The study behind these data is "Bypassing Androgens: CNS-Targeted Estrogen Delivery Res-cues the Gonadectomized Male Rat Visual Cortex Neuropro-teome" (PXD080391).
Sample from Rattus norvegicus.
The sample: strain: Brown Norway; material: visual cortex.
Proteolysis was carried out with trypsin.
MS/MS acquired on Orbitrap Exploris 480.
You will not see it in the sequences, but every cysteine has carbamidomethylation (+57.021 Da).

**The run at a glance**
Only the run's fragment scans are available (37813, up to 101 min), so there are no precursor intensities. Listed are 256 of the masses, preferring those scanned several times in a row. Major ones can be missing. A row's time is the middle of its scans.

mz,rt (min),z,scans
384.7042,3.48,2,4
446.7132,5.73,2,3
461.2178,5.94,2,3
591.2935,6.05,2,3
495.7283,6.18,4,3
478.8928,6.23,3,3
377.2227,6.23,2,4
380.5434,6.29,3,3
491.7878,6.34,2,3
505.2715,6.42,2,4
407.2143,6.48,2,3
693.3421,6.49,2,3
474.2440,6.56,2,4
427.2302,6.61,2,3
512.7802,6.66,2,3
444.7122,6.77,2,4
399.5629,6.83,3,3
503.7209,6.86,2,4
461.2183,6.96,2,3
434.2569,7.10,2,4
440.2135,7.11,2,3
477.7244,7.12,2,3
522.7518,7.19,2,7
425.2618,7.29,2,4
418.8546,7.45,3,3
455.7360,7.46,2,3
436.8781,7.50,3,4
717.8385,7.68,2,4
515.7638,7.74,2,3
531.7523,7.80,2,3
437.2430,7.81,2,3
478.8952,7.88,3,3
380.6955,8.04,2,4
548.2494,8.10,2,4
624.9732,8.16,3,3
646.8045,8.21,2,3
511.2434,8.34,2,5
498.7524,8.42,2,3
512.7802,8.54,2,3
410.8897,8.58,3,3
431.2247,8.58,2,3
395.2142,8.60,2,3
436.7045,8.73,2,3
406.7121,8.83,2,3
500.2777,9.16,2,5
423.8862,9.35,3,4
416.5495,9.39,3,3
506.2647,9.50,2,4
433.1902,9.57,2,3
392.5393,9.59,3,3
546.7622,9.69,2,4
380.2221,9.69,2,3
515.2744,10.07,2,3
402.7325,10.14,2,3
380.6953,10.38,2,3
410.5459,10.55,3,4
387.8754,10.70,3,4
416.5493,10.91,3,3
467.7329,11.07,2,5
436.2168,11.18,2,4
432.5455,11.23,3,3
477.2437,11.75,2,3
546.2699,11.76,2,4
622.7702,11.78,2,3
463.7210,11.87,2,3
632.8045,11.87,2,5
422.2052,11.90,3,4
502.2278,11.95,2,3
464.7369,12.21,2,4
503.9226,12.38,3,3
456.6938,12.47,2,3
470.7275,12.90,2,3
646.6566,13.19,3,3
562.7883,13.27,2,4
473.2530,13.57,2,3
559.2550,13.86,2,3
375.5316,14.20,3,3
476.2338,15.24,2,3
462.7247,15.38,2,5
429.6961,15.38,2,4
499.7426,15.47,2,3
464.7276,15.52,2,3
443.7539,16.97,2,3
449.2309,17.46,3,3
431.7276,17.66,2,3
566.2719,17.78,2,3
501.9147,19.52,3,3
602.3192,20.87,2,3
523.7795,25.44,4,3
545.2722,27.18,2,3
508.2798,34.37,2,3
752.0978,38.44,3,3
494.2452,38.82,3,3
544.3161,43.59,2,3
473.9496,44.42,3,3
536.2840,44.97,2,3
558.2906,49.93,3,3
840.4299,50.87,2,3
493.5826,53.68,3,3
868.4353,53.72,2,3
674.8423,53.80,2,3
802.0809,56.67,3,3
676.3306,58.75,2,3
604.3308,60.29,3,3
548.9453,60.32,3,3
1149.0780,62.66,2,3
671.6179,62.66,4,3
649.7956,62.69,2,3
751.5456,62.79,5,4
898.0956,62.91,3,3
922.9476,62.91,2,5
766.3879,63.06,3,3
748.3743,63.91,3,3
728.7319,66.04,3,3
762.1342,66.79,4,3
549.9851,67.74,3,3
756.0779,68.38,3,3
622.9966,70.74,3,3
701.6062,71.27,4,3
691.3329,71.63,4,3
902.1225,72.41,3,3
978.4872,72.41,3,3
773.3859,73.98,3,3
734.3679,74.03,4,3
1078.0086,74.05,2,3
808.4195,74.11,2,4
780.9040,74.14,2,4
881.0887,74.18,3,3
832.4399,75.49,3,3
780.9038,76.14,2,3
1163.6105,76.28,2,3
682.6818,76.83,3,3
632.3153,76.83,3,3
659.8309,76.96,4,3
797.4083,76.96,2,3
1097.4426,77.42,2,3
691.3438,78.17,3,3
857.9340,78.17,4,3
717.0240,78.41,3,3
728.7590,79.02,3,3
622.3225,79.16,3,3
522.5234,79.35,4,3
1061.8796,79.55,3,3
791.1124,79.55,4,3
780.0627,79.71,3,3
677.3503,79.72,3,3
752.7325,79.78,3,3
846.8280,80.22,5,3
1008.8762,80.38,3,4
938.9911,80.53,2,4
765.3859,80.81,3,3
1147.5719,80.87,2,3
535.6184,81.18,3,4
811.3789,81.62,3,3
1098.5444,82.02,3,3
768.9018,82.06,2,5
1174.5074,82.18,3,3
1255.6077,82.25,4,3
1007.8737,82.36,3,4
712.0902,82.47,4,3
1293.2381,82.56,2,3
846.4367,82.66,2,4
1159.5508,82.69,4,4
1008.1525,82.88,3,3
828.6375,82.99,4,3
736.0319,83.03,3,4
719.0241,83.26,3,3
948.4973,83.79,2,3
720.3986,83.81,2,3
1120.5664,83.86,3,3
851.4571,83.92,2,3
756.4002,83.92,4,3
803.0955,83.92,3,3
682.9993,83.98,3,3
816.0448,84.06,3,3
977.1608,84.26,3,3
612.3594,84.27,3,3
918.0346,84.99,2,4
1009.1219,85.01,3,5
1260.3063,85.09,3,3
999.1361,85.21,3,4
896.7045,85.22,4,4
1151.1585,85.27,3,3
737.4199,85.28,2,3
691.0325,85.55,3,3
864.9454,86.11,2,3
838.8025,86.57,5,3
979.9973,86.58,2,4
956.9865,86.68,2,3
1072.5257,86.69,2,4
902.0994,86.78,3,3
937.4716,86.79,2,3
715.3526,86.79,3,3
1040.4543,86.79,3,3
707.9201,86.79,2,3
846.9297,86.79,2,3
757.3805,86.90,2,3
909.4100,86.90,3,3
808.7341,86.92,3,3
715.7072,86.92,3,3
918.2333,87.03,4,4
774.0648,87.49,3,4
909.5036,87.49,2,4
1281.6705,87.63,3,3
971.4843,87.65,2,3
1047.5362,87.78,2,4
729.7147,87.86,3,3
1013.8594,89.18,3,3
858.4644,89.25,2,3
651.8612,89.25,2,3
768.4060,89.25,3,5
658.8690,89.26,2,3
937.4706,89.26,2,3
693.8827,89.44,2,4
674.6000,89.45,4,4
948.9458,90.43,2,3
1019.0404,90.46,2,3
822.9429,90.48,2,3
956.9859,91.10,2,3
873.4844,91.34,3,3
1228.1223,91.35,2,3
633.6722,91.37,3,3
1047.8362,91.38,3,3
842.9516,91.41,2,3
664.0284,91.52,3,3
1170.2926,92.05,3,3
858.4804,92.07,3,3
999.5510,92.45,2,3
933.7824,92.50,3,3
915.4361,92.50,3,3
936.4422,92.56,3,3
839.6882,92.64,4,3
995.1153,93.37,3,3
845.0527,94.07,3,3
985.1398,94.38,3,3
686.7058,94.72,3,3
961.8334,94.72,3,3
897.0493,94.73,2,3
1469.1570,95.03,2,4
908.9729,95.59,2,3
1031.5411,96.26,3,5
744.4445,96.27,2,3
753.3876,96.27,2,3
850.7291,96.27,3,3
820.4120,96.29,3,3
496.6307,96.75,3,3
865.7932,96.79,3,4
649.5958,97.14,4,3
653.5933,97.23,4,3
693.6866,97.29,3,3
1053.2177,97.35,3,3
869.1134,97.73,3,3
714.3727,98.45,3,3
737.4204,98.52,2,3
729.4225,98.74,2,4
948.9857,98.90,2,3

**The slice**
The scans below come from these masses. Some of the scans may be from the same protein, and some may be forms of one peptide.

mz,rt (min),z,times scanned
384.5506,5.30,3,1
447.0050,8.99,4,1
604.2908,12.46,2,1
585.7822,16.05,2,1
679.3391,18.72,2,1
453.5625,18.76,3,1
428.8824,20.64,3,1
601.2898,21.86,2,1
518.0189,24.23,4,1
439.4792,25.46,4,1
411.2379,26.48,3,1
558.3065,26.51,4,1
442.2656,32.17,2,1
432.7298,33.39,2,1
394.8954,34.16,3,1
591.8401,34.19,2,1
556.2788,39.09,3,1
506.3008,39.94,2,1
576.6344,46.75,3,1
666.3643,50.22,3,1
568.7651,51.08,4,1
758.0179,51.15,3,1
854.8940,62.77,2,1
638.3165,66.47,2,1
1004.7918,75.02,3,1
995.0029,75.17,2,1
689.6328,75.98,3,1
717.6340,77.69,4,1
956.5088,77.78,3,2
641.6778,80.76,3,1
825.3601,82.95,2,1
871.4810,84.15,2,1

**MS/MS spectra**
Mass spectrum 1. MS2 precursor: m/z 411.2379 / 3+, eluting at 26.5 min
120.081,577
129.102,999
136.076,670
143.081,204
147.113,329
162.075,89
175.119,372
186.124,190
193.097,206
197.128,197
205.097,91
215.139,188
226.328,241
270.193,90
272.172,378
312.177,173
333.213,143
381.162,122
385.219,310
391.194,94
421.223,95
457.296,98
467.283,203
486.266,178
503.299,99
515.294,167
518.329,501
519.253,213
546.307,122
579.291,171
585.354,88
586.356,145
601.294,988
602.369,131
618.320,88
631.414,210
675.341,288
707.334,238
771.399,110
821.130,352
Proposed peptides:
  RIDTDLGKVSK (prob. 99%)
Source protein: Succinate dehydrogenase [ubiquinone] iron-sulfur subunit, mitochondrial (Sdhb, P21913)
Annotation: y1-H2O (129.102); y1 (147.113); b2 (270.193); y3 (333.213); b3 (385.219); b4 (486.266); y5 (518.329); b5 (601.294); y6 (631.414); b7 (771.399)

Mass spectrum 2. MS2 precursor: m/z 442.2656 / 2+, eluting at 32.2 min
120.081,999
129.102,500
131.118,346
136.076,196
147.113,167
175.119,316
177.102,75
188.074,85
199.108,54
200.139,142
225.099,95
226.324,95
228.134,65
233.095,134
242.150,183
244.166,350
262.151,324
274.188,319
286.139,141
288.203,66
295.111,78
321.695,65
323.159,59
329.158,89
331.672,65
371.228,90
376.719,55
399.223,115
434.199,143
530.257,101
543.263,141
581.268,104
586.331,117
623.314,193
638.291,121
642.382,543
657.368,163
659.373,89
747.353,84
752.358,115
Proposed peptides:
  IQPTSLPK (prob. 90%)
Source protein: Microtubule-associated protein 4 (Map4, Q5M7W5)
Annotation: y1-H2O (129.102); y1 (147.113); b2 (242.150); y2 (244.166); y6^2 (321.695); y7-H2O^2 (376.719); y6 (642.382)

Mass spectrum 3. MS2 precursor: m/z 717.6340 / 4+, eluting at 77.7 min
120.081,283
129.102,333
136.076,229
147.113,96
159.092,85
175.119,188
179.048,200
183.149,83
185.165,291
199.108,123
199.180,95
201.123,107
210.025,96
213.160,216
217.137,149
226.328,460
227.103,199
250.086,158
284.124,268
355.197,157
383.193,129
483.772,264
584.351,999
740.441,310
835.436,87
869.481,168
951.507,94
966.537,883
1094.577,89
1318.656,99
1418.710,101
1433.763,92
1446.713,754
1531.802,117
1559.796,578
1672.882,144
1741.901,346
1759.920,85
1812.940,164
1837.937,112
Proposed peptides:
  DLTHFGVVHGPSAQLLSAAPEGVPLAQR (prob. 90%)
Source protein: WD repeat domain 54 (Wdr54, D3ZX63)
Annotation: Imm-F (120.081); y1 (175.119); int PE-CO (199.108); a2 (201.123); int PE (227.103); int PEG (284.124); int PEGV (383.193); y9^2 (483.772); y5 (584.351); y7 (740.441); y8 (869.481); y9 (966.537); b13 (1318.656); a14 (1418.710); b14 (1446.713); a15 (1531.802); b15 (1559.796); b16 (1672.882); b17-H2O (1741.901); b17 (1759.920); b18-H2O (1812.940)

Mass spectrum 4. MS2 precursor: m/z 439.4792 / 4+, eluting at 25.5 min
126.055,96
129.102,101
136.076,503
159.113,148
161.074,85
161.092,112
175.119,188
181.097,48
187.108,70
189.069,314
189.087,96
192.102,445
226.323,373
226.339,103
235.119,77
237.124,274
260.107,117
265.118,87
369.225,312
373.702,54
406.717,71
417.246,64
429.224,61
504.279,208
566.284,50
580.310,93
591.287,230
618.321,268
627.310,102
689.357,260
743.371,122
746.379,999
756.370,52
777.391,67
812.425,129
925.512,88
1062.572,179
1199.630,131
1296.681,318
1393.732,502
Proposed peptides:
  YTPPPHHLGKEEPRP (prob. 99%)
Source protein: NADH dehydrogenase [ubiquinone] iron-sulfur protein 5 (rCG_31129, A6IS32)
Annotation: Imm-Y (136.076); a2 (237.124); b2 (265.118); y3 (369.225); y7^2 (406.717); int PPPH (429.224); int PPPHH (566.284); y5 (627.310); y7 (812.425); y8 (925.512); y9 (1062.572); y10 (1199.630); y11 (1296.681); y12 (1393.732)
Probable second peptide in the scan: MGANSLER, charge 2, m/z 439.21; its peaks: y1 (175.119); b2 (189.069); b3 (260.107); y3 (417.246); y4 (504.279); y5 (618.321); y6 (689.357); y7 (746.379)

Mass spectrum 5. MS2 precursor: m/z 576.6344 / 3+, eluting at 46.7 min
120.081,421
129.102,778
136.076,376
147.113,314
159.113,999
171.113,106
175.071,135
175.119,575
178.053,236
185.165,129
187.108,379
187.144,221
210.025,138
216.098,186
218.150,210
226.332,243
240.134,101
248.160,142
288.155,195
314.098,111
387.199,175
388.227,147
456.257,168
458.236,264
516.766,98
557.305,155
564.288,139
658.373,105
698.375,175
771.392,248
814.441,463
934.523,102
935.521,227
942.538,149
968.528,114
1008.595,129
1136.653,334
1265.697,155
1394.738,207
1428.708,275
Proposed peptides:
  SVLGDADQKGSLVAPDR (prob. 99%)
Source protein: Alanine--tRNA ligase, cytoplasmic (Aars1, P50475)
Annotation: a2 (159.113); y1 (175.119); b2 (187.108); y3 (387.199); y4 (458.236); y5 (557.305); y15^2 (771.392); y8 (814.441); y9 (942.538); y14 (1428.708)

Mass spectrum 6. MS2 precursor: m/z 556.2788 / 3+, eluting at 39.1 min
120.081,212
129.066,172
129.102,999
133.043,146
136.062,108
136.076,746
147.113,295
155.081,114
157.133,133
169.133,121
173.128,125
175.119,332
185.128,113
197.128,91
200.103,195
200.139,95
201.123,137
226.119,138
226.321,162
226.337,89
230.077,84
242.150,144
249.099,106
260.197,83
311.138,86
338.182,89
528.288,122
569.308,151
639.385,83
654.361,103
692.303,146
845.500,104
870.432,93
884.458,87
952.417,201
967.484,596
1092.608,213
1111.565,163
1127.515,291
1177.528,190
Proposed peptides:
  AGALQVCPTDSYTKR (prob. 99%)
Source protein: Talin 2 (Tln2, D3ZA84)
Annotation: b2 (129.066); Imm-C(cam) (133.043); Imm-Y (136.076); y1 (175.119); b3 (200.103); int GAL (242.150); y5 (654.361); y7 (870.432); y8 (967.484); y9 (1127.515)

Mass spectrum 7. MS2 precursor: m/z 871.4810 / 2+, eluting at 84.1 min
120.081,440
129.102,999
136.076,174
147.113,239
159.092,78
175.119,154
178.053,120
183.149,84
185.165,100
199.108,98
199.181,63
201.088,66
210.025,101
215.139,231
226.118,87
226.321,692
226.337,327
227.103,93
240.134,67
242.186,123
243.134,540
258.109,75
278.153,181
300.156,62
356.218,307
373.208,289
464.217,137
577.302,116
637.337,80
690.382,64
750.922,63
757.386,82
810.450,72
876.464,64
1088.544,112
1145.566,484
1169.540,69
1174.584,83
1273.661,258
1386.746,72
Proposed peptides:
  EILLKGPDWILGEMK (prob. 99%)
Source protein: NADH dehydrogenase [ubiquinone] flavoprotein 1, mitochondrial (Ndufv1, A0A8I6ALF5)
Annotation: y1-H2O (129.102); y1 (147.113); Imm-W (159.092); a2 (215.139); b2 (243.134); y2 (278.153); int LGE (300.156); b3 (356.218); y4 (464.217); y5 (577.302); y11^2 (637.337); y6 (690.382); y7 (876.464); y9 (1088.544); y10 (1145.566); y11 (1273.661); y12 (1386.746)

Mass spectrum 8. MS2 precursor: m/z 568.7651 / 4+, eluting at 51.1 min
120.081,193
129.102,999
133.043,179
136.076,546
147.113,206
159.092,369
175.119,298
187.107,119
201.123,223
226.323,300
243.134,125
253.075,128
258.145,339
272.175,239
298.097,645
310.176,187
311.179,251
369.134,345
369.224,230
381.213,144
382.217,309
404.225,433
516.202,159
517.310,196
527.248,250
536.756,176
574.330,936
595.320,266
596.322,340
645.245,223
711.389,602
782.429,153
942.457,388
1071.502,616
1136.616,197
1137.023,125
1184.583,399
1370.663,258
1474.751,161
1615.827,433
Proposed peptides:
  CHAFEKEWIECAHGIGATR (prob. 99%)
Source protein: NADH dehydrogenase [ubiquinone] iron-sulfur protein 5 (rCG_31129, A6IS32)
Annotation: Imm-F (120.081); a1 (133.043); Imm-W (159.092); y1 (175.119); int IE (243.134); int EK (258.145); b2 (298.097); b3 (369.134); y4 (404.225); b4 (516.202); y5 (517.310); y10-H2O^2 (527.248); y6 (574.330); b5 (645.245); y7 (711.389); y8 (782.429); y9 (942.457); y10 (1071.502); y11 (1184.583); y12 (1370.663)

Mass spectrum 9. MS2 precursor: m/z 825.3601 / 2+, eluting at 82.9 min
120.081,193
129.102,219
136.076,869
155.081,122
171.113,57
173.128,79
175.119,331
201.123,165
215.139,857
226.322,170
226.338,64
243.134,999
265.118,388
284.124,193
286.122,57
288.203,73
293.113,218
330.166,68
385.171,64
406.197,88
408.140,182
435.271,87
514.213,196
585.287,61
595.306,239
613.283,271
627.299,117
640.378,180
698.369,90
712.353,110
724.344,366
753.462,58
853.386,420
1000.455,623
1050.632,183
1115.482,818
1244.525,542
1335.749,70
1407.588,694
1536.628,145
Proposed peptides:
  IEYEDFEECFLR (prob. 99%)
Source protein: NADH dehydrogenase [ubiquinone] iron-sulfur protein 5 (rCG_31129, A6IS32)
Annotation: Imm-F (120.081); Imm-Y (136.076); y1 (175.119); a2 (215.139); b2 (243.134); int EY-CO (265.118); y2 (288.203); int EY (293.113); b3 (406.197); int YED (408.140); y3 (435.271); y4 (595.306); y5 (724.344); y6 (853.386); y7 (1000.455); y8 (1115.482); y9 (1244.525); y10 (1407.588); y11 (1536.628)
Probable second peptide in the scan: TVIPGMPTVIPPGLTR, charge 2, m/z 824.98; its peaks: b2 (201.123); y6 (640.378); y7 (753.462); y10 (1050.632); y13 (1335.749)

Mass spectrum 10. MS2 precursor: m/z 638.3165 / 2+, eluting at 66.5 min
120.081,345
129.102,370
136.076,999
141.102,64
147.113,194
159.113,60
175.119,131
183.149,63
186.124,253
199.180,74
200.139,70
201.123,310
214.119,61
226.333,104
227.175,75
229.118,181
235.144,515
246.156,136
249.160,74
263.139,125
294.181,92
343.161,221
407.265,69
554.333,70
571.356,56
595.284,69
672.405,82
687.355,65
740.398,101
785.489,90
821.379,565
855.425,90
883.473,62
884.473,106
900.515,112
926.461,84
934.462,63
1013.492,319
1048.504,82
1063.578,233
Proposed peptides:
  VYSADGEFLFK (prob. 99%)
Source protein: Tripartite motif-containing protein 3 (Trim3, O70277)
Annotation: Imm-F (120.081); y1-H2O (129.102); Imm-Y (136.076); y1 (147.113); a2 (235.144); b2 (263.139); y2 (294.181); y3 (407.265); y4 (554.333); y6 (740.398); y7 (855.425); y8 (926.461); y9 (1013.492)

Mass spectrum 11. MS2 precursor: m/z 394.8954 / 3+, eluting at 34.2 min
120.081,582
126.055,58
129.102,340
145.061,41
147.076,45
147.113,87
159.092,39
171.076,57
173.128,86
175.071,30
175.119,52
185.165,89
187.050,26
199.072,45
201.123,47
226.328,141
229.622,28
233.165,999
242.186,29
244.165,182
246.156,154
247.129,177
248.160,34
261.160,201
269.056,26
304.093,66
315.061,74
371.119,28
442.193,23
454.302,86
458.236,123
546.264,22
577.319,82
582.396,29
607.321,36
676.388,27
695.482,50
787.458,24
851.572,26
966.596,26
Proposed peptides:
  ESDGVLKPLPK (prob. 90%)
Source protein: Alanine--tRNA ligase, cytoplasmic (Aars1, P50475)
Annotation: y1-H2O (129.102); y1 (147.113); b2-H2O (199.072); y2 (244.165); b4-H2O (371.119); y4 (454.302); y5 (582.396); y6 (695.482); y8 (851.572); y9 (966.596)

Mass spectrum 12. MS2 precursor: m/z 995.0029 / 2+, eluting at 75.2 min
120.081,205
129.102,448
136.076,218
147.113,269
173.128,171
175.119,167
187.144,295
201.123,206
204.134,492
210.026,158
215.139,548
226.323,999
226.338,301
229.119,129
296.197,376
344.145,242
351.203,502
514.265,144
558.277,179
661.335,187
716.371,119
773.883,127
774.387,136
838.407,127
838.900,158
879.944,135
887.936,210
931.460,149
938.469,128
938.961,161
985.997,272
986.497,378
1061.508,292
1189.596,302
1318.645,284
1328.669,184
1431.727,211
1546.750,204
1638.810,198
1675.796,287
Proposed peptides:
  LTVEDLEKERDFYFGK (prob. 99%)
Source protein: Microtubule-associated protein RP/EB family member 1 (Mapre1, Q66HR2)
Annotation: Imm-F (120.081); y1-H2O (129.102); Imm-Y (136.076); y1 (147.113); int TV-CO (173.128); a2 (187.144); int TV (201.123); y2 (204.134); b2 (215.139); int VE (229.119); b3-H2O (296.197); int VED (344.145); y3 (351.203); y4 (514.265); b5 (558.277); y5 (661.335); y11^2 (716.371); y12^2 (773.883); y12^2 M+1 (774.387); y13^2 (838.407); y14^2 (887.936); y15^2 (938.469); precursor-H2O^2 (985.997); precursor-NH3^2 (986.497); y8 (1061.508); y9 (1189.596); y10 (1318.645); b11 (1328.669); y11 (1431.727); y12 (1546.750); b13 (1638.810); y13 (1675.796)

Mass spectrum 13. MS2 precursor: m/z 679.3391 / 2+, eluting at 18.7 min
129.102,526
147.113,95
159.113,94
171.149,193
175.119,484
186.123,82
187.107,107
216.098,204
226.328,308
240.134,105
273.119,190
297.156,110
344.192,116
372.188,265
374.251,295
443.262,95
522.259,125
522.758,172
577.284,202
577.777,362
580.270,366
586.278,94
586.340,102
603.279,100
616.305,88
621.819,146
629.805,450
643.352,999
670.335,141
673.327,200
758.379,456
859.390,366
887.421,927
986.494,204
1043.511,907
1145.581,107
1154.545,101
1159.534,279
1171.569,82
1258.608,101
Proposed peptides:
  VSQGVEDGPDAKR (prob. 99%)
Source protein: SUMO-activating enzyme subunit 1 (Sae1, Q6AXQ0)
Annotation: a2 (159.113); y1 (175.119); b2 (187.107); int SQ (216.098); int SQG (273.119); b3-H2O (297.156); a4 (344.192); b4 (372.188); y3 (374.251); y10^2 (522.259); y11-H2O^2 (577.284); y11-NH3^2 (577.777); y12^2 (629.805); y6 (643.352); precursor-H2O^2 (670.335); y7 (758.379); y8 (887.421); y9 (986.494); y10 (1043.511); y11-NH3 (1154.545); y11 (1171.569); y12 (1258.608)

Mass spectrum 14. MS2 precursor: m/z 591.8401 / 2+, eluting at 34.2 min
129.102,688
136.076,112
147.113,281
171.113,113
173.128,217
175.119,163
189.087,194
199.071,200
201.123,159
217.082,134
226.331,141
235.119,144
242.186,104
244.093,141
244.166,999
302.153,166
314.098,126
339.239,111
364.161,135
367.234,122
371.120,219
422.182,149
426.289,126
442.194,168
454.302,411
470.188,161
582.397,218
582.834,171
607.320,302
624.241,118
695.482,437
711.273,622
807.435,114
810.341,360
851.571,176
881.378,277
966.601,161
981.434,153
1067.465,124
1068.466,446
Same neutral mass as scan 11, at another charge and at about the same time. Shared peaks include that scan's y1, y2, y4, y5, y6, y8 and y9.
Proposed peptides:
  ESDGVLKPLPK (prob. 99%)
Source protein: Alanine--tRNA ligase, cytoplasmic (Aars1, P50475)
Annotation: y1-H2O (129.102); y1 (147.113); a2 (189.087); b2-H2O (199.071); b2 (217.082); int LK (242.186); y2 (244.166); b3-H2O (314.098); y3-H2O (339.239); b4-H2O (371.120); y8^2 (426.289); y4 (454.302); b5-H2O (470.188); y5 (582.397); precursor-H2O^2 (582.834); y6 (695.482); y8 (851.571); y9 (966.601)

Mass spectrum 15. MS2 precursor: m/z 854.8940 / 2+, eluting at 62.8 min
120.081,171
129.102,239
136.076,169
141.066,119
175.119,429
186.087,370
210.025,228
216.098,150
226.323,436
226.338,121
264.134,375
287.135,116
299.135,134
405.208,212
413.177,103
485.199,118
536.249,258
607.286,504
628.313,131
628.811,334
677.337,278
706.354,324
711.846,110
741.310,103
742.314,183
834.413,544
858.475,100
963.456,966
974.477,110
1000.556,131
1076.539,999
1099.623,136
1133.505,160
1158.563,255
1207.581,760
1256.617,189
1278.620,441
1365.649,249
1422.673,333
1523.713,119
Proposed peptides:
  ASQSGALCDVSEELSR (prob. 85%)
Source protein: Taxilin alpha (Txlna, B2GV14)
Annotation: b2-H2O (141.066); y1 (175.119); b3 (287.135); y13^2 (711.846); y10 (1207.581); y11 (1278.620); y13 (1422.673)

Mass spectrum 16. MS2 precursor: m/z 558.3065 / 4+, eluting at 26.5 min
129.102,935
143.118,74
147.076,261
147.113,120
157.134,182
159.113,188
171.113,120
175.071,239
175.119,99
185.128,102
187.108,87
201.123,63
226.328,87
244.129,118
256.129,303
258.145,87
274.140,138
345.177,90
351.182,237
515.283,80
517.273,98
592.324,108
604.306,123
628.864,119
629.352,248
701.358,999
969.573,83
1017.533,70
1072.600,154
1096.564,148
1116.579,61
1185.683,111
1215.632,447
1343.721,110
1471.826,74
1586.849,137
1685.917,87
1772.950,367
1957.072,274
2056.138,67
Proposed peptides:
  SSVALSVDKKPTSTKPSSSAPR (prob. 99%)
Source protein: Microtubule-associated protein 4 (Map4, Q5M7W5)
Annotation: int VA-CO (143.118); a2 (147.076); int AL-CO (157.134); int SV-CO (159.113); int VA (171.113); b2 (175.071); y1 (175.119); int AL (185.128); int SV (187.108); int LS (201.123); int DK (244.129); b3-H2O (256.129); int SVA (258.145); b3 (274.140); b4 (345.177); y7^2 (351.182); int PTSTK (515.283); y5 (517.273); y6 (604.306); y18^3 (629.352); y7 (701.358); y10 (1017.533); y12 (1215.632); y13 (1343.721); y14 (1471.826); y15 (1586.849); y16 (1685.917); y17 (1772.950); y19 (1957.072); y20 (2056.138)

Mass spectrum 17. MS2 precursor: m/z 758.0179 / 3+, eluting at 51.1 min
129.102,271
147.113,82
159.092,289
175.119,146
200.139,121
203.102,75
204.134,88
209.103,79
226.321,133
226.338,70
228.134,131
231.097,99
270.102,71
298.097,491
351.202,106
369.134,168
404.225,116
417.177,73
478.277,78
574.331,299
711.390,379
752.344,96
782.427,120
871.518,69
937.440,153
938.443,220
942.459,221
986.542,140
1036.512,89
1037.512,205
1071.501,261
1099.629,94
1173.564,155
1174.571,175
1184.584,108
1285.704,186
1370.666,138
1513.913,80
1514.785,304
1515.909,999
The same neutral mass as scan 8, in a different charge state and at about the same time. The peaks in common include scan 8's y4, y6, y7, y8, y9, y10, y11 and y12.
Proposed peptides:
  CHAFEKEWIECAHGIGATR (prob. 99%)
Source protein: NADH dehydrogenase [ubiquinone] iron-sulfur protein 5 (rCG_31129, A6IS32)
Annotation: Imm-W (159.092); y1 (175.119); int HA (209.103); int GIG (228.134); a2 (270.102); b2 (298.097); b3 (369.134); y4 (404.225); y6 (574.331); y7 (711.390); precursor-NH3^3 (752.344); y8 (782.427); y9 (942.459); y10 (1071.501); y11 (1184.584); y12 (1370.666)
Probable second peptide in the scan: TEWLDGKHVVFGK, charge 2, m/z 758.40; its peaks: y1 (147.113); y2 (204.134); b2 (231.097); y3 (351.202); b3 (417.177); y8 (871.518); y9 (986.542); y10 (1099.629); y11 (1285.704)

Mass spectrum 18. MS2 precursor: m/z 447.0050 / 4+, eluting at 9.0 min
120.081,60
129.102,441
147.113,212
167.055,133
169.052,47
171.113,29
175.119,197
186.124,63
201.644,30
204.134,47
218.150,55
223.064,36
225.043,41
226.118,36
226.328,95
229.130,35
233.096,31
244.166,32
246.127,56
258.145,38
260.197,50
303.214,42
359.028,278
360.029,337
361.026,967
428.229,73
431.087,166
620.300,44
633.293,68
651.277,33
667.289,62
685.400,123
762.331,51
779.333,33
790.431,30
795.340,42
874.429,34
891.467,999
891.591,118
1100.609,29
Proposed peptides:
  RPTTTKTEGKPADVKR (prob. 90%)
Source protein: Microtubule-associated protein 4 (Map4, Q5M7W5)
Annotation: y1 (175.119); y3^2 (201.644); y2 (303.214); b6 (685.400); b10 (1100.609)

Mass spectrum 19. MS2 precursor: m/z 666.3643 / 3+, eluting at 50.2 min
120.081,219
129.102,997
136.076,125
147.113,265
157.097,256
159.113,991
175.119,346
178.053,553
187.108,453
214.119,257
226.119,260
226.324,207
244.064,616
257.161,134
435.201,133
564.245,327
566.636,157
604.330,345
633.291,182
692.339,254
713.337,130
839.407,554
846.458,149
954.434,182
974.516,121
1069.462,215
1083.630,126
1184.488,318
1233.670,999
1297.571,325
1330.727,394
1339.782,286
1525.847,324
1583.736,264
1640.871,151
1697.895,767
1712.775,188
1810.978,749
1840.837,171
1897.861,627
Relative to scan 5, this peptide measures about 269.19 Da heavier. The peaks in common include scan 5's b2 and y1. Moved by the same mass: that scan's y8 to 1083.630 (y10 here), y14 to 1697.895 (y16 here).
Proposed peptides:
  SVLGDADQKGSLVAPDRLR (prob. 90%)
Source protein: Alanine--tRNA ligase, cytoplasmic (Aars1, P50475)
Annotation: a2 (159.113); y1 (175.119); b2 (187.108); y16^3 (566.636); y17^3 (604.330); y10 (1083.630); y12 (1339.782); y14 (1525.847); y15 (1640.871); y16 (1697.895); y17 (1810.978)
Probable second peptide in the scan: VGGAEGTKLDDDFREMEK, charge 3, m/z 666.31; its peaks: y1 (147.113); b2 (157.097); b3 (214.119); y5 (692.339); y6 (839.407); y7 (954.434); y8 (1069.462); y9 (1184.488); y10 (1297.571); y13 (1583.736); y14 (1712.775); y16 (1840.837); y17 (1897.861)

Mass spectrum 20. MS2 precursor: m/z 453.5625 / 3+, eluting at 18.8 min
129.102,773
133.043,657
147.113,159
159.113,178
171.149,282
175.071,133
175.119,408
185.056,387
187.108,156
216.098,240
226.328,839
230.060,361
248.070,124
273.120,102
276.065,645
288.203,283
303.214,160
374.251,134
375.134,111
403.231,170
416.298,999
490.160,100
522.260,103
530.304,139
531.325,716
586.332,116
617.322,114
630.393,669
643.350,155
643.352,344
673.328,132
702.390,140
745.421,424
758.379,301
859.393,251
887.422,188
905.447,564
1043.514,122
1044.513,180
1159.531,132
Proposed peptides:
  VSQGVEDGPDAKR picked at isotope +1 (prob. 99%)
Source protein: SUMO-activating enzyme subunit 1 (Sae1, Q6AXQ0)
Annotation: a2 (159.113); y1 (175.119); b2 (187.108); y2 (303.214); y3 (374.251); y10^2 (522.260); y5 (586.332); y6 (643.352); y7 (758.379); y8 (887.422); y10 (1043.514); y10 M+1 (1044.513)

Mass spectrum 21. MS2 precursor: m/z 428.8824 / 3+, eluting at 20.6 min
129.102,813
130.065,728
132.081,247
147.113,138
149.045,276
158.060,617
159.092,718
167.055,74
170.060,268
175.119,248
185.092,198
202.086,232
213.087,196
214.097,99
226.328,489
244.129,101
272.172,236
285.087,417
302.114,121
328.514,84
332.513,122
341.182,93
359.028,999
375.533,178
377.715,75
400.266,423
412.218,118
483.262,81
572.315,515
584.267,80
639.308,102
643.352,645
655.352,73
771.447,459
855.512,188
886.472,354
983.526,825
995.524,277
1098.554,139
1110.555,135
Proposed peptides:
  WDPDKAGDKPR (prob. 99%)
Source protein: Succinate dehydrogenase [ubiquinone] iron-sulfur subunit, mitochondrial (Sdhb, P21913)
Annotation: Imm-W (159.092); y1 (175.119); y2 (272.172); b2 (302.114); y9^3 (328.514); int PDK (341.182); y7-NH3^2 (377.715); y3 (400.266); int PDKA (412.218); y9-H2O^2 (483.262); y5 (572.315); int PDKAGD (584.267); y6 (643.352); y7 (771.447); y8 (886.472); y9 (983.526); y10 (1098.554)

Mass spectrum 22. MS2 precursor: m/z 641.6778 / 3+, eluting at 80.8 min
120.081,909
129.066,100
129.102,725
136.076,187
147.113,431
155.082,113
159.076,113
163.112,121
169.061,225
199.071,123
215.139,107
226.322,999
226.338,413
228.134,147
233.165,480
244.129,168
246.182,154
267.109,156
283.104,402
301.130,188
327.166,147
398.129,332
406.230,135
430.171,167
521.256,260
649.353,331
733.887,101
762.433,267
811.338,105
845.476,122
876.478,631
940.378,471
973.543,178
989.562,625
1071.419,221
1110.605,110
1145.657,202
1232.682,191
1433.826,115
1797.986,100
Proposed peptides:
  ECSIPLLHQDLVVFPR (prob. 80%)
Source protein: Complement factor H (Cfh, Q91YB6), if the peptide is right
Annotation: Imm-F (120.081); y7 (845.476); y8 (973.543); y9 (1110.605); y12 (1433.826)

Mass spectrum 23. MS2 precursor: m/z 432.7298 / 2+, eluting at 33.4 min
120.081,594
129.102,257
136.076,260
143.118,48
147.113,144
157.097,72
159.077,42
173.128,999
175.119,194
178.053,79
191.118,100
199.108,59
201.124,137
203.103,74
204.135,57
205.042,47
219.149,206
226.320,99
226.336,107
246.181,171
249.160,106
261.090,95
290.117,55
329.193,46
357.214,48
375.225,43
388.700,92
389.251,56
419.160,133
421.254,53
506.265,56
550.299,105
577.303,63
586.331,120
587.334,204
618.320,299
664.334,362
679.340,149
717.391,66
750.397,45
Proposed peptides:
  SLSAMEVK (prob. 99%)
Source protein: Alanine--tRNA ligase, cytoplasmic (Aars1, P50475)
Annotation: y1-H2O (129.102); y1 (147.113); a2 (173.128); b2 (201.124); y2 (246.181); int SAM (290.117); y3-H2O (357.214); y3 (375.225); int SAME (419.160); y4 (506.265); y5 (577.303); y6 (664.334)

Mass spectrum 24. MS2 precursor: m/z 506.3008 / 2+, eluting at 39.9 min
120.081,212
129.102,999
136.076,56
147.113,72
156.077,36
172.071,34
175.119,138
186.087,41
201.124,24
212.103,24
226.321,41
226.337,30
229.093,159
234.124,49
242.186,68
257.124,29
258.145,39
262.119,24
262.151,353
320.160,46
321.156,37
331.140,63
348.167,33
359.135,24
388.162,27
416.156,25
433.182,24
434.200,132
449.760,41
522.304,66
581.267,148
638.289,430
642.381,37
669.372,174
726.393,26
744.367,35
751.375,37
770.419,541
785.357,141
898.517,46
Proposed peptides:
  IKTFAIYR (prob. 99%)
Source protein: Succinate dehydrogenase [ubiquinone] iron-sulfur subunit, mitochondrial (Sdhb, P21913)
Annotation: Imm-F (120.081); Imm-Y (136.076); y1 (175.119); b2 (242.186); int TFA (320.160); y2-NH3 (321.156); y7^2 (449.760); y4 (522.304); y5 (669.372); y6 (770.419); y7 (898.517)
Probable second peptide in the scan: GGNFGFGDSR, charge 2, m/z 507.23; its peaks: b3 (229.093); y2 (262.151); b5 (433.182); y4 (434.200); y5 (581.267); y6 (638.289); y7 (785.357)

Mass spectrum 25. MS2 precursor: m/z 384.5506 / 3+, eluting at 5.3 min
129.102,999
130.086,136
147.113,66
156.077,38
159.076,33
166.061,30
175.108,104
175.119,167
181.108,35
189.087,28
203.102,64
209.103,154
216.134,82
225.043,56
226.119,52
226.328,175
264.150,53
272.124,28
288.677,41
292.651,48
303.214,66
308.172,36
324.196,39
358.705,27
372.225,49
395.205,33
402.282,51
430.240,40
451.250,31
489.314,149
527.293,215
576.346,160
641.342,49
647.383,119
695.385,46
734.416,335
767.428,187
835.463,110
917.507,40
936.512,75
Proposed peptides:
  SKTTSASSVKR (prob. 99%)
Source protein: Microtubule-associated protein 4 (Map4, Q5M7W5)
Annotation: y1 (175.119); b2 (216.134); y5^2 (288.677); y2 (303.214); y6^2 (324.196); y7-H2O^2 (358.705); y3 (402.282); y4 (489.314); y5 (576.346); y6 (647.383); y7 (734.416); y8 (835.463); y9 (936.512)

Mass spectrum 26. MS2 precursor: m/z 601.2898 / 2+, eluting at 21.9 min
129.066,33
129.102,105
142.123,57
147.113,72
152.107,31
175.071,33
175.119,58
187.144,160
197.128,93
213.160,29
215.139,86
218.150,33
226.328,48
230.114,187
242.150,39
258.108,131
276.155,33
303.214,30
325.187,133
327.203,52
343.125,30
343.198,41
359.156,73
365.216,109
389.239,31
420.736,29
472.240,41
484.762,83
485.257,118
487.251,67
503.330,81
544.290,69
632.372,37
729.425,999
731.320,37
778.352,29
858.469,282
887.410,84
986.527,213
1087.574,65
Against scan 13, this peptide measures about 156.10 Da lighter. Shifted by that mass: scan 13's y3 to 218.150 (y2 here), y6 to 487.251 (y5 here), y8 to 731.320 (y7 here), y10 to 887.410 (y9 here).
Proposed peptides:
  VSQGVEDGPDAK (prob. 90%)
Source protein: SUMO-activating enzyme subunit 1 (Sae1, Q6AXQ0)
Annotation: y1-H2O (129.102); y1 (147.113); y2 (218.150); y5 (487.251); y7 (731.320); y9 (887.410)
Probable second peptide in the scan: LTQEPESIRK, charge 2, m/z 600.83; its peaks: b2 (215.139); y2 (303.214); b3 (343.198); b4 (472.240); y4 (503.330); y5 (632.372); y6 (729.425); y7 (858.469); y8 (986.527); y9 (1087.574)

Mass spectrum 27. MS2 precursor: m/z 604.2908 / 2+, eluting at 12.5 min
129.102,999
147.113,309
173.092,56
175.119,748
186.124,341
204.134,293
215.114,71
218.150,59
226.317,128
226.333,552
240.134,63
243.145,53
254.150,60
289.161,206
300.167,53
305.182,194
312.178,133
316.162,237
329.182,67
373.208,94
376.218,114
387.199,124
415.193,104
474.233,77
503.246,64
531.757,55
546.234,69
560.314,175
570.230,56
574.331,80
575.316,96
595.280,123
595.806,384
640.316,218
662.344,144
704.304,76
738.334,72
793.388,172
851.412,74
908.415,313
Proposed peptides:
  GGGKDMSAQATGK (prob. 99%)
Source protein: Alanine--tRNA ligase, cytoplasmic (Aars1, P50475)
Annotation: y1-H2O (129.102); y1 (147.113); y2-H2O (186.124); y2 (204.134); int GGK (243.145); b4 (300.167); y3 (305.182); y4 (376.218); a5 (387.199); b5 (415.193); b6 (546.234); y6 (575.316); precursor-H2O^2 (595.280); y7 (662.344); b8 (704.304); y8 (793.388); y9 (908.415)

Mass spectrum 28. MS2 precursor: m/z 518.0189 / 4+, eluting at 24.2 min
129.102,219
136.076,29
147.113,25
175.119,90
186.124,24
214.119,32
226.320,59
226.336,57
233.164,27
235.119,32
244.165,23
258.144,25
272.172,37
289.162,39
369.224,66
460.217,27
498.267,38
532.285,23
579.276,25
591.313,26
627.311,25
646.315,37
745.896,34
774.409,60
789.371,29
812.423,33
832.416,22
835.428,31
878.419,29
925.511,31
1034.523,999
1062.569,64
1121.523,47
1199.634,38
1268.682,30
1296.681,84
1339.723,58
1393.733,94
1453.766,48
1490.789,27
Relative to scan 4, the neutral mass is about 314.16 Da heavier. Shared peaks include scan 4's y3, y5, y7, y8, y9, y10, y11 and y12. Moved by the same mass: that scan's b2 to 579.276 (b5 here).
Proposed peptides:
  EGKYTPPPHHLGKEEPRP (prob. 99%)
Source protein: NADH dehydrogenase [ubiquinone] iron-sulfur protein 5 (rCG_31129, A6IS32)
Annotation: Imm-Y (136.076); y2 (272.172); y3 (369.224); b4-H2O (460.217); y4 (498.267); b5 (579.276); y10-H2O^2 (591.313); y5 (627.311); y13^2 (745.896); y7 (812.423); y8 (925.511); y9 (1062.569); y10 (1199.634); y11 (1296.681); y12 (1393.733); y13 (1490.789)

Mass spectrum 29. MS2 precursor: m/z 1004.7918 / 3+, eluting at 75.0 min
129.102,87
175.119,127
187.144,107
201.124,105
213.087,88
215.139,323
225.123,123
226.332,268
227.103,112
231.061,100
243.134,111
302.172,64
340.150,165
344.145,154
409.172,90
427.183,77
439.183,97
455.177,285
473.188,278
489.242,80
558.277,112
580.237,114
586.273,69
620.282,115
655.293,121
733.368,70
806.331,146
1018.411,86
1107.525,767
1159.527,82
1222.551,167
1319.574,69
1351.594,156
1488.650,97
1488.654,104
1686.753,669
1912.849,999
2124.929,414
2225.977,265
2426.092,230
Proposed peptides: no peptide assigned

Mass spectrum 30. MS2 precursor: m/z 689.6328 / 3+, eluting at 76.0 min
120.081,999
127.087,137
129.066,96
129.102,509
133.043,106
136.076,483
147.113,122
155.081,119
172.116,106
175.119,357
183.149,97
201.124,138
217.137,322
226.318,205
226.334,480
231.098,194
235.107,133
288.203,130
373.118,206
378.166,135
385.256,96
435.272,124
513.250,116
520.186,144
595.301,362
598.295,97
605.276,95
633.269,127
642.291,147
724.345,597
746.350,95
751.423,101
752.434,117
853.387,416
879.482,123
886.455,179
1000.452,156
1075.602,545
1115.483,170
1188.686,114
Relative to scan 9, this peptide measures about 417.17 Da heavier. The peaks in common include scan 9's y1, y2, y3, y4, y5, y6, y7 and y8.
Proposed peptides:
  ECKIEYEDFEECFLR (prob. 99%)
Source protein: NADH dehydrogenase [ubiquinone] iron-sulfur protein 5 (rCG_31129, A6IS32)
Annotation: Imm-F (120.081); Imm-C(cam) (133.043); Imm-Y (136.076); y1 (175.119); y2 (288.203); y3 (435.272); b4-H2O (513.250); y4 (595.301); b5-H2O (642.291); y5 (724.345); y6 (853.387); y7 (1000.452); y8 (1115.483)
Probable second peptide in the scan: MIPCDFLIPVQTQHPIR, charge 3, m/z 689.03; its peaks: y3 (385.256); y6 (751.423); y7 (879.482); y9 (1075.602); y10 (1188.686)

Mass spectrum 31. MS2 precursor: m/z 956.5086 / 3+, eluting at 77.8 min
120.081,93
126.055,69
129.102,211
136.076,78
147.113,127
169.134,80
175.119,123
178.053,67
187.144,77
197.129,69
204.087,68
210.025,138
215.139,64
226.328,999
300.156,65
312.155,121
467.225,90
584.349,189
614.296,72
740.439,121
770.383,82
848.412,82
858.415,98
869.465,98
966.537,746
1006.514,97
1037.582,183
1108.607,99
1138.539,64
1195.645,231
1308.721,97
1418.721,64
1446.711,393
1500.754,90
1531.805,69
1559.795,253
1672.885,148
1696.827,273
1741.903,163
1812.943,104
The same neutral mass as scan 3, in a different charge state and at about the same time. Recurring here: that scan's b14, b15, b16, y1, y5, y7 and y9.
Proposed peptides:
  DLTHFGVVHGPSAQLLSAAPEGVPLAQR (prob. 99%)
Source protein: WD repeat domain 54 (Wdr54, D3ZX63)
Annotation: Imm-F (120.081); int VP-CO (169.134); y1 (175.119); int LT-CO (187.144); int VP (197.129); int LT (215.139); b3-H2O (312.155); b4 (467.225); y5 (584.349); b5 (614.296); y7 (740.439); b7 (770.383); b8 (869.465); y9 (966.537); b9 (1006.514); y10 (1037.582); y11 (1108.607); y12 (1195.645); y13 (1308.721); a14 (1418.721); b14 (1446.711); a15 (1531.805); b15 (1559.795); b16 (1672.885); b17-H2O (1741.903); b18-H2O (1812.943)

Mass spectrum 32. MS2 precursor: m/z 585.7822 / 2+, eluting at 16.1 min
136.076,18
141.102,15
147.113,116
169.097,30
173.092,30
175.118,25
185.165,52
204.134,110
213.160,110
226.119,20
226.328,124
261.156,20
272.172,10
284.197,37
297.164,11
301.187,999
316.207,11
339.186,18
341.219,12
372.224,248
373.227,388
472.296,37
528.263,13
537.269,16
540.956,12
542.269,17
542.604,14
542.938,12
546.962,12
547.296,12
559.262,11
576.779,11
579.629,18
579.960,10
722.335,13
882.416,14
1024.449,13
Proposed peptides:
  RPSSMYSTGGK (prob. 90%)
Source protein: Tripartite motif-containing protein 3 (Trim3, O70277)
Annotation: Imm-Y (136.076); y1 (147.113); y2 (204.134); y3 (261.156); b5 (559.262); precursor-H2O^2 (576.779); b6 (722.335); b10 (1024.449)

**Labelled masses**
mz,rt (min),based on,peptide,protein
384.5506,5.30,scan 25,SKTTSASSVKR,Map4
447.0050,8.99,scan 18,RPTTTKTEGKPADVKR,Map4
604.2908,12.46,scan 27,GGGKDMSAQATGK,Aars1
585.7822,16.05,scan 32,RPSSMYSTGGK,Trim3
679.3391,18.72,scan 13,VSQGVEDGPDAKR,Sae1
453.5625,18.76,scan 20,VSQGVEDGPDAKR picked at isotope +1,Sae1
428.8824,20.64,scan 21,WDPDKAGDKPR,Sdhb
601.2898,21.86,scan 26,VSQGVEDGPDAK,Sae1
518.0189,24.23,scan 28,EGKYTPPPHHLGKEEPRP,NADH dehydrogenase [ubiquinone] iron-sulfur protein 5 (A6IS32)
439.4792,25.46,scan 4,YTPPPHHLGKEEPRP,NADH dehydrogenase [ubiquinone] iron-sulfur protein 5 (A6IS32)
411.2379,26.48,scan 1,RIDTDLGKVSK,Sdhb
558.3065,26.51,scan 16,SSVALSVDKKPTSTKPSSSAPR,Map4
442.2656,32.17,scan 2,IQPTSLPK,Map4
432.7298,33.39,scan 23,SLSAMEVK,Aars1
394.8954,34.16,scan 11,ESDGVLKPLPK,Aars1
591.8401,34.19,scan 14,ESDGVLKPLPK,Aars1
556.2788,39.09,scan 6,AGALQVCPTDSYTKR,Tln2
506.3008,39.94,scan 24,IKTFAIYR,Sdhb
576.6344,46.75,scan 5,SVLGDADQKGSLVAPDR,Aars1
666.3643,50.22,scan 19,SVLGDADQKGSLVAPDRLR,Aars1
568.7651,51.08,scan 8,CHAFEKEWIECAHGIGATR,NADH dehydrogenase [ubiquinone] iron-sulfur protein 5 (A6IS32)
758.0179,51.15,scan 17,CHAFEKEWIECAHGIGATR,NADH dehydrogenase [ubiquinone] iron-sulfur protein 5 (A6IS32)
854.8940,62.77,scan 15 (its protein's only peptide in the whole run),ASQSGALCDVSEELSR,Txlna (rests on one peptide)
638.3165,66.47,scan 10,VYSADGEFLFK,Trim3
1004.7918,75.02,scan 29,unknown,-
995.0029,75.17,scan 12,LTVEDLEKERDFYFGK,Mapre1
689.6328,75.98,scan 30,ECKIEYEDFEECFLR,NADH dehydrogenase [ubiquinone] iron-sulfur protein 5 (A6IS32)
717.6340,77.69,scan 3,DLTHFGVVHGPSAQLLSAAPEGVPLAQR,Wdr54
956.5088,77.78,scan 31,DLTHFGVVHGPSAQLLSAAPEGVPLAQR,Wdr54
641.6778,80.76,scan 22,ECSIPLLHQDLVVFPR (uncertain),"Cfh, if the peptide is right"
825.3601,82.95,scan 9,IEYEDFEECFLR,NADH dehydrogenase [ubiquinone] iron-sulfur protein 5 (A6IS32)
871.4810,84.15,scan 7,EILLKGPDWILGEMK,Ndufv1

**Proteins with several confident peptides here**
- Scans 1, 21 and 24: 3 peptides of Succinate dehydrogenase [ubiquinone] iron-sulfur subunit, mitochondrial (Sdhb, P21913). These scans cover residues 41-59 and 118-128 of its 282 residues.
- Scans 2, 16, 18 and 25: 4 peptides of Microtubule-associated protein 4 (Map4, Q5M7W5). These scans cover residues 691-698, 807-822, 835-845 and 872-893 of its 1057 residues.
- Scans 4, 8, 9, 17, 28 and 30: 5 peptides of NADH dehydrogenase [ubiquinone] iron-sulfur protein 5 (rCG_31129, A6IS32). These scans cover residues 73-91, 95-109 and 129-146 of its 146 residues.
- Scans 5, 11, 14, 19, 23 and 27: 5 peptides of Alanine--tRNA ligase, cytoplasmic (Aars1, P50475). These scans cover residues 225-235, 617-635, 773-780 and 931-943 of its 968 residues.
- Scans 10 and 32: 2 peptides of Tripartite motif-containing protein 3 (Trim3, O70277). These scans cover residues 452-462 and 648-658 of its 744 residues.
- Scans 13, 20 and 26: 2 peptides of SUMO-activating enzyme subunit 1 (Sae1, Q6AXQ0). These scans cover residues 187-199 of its 349 residues.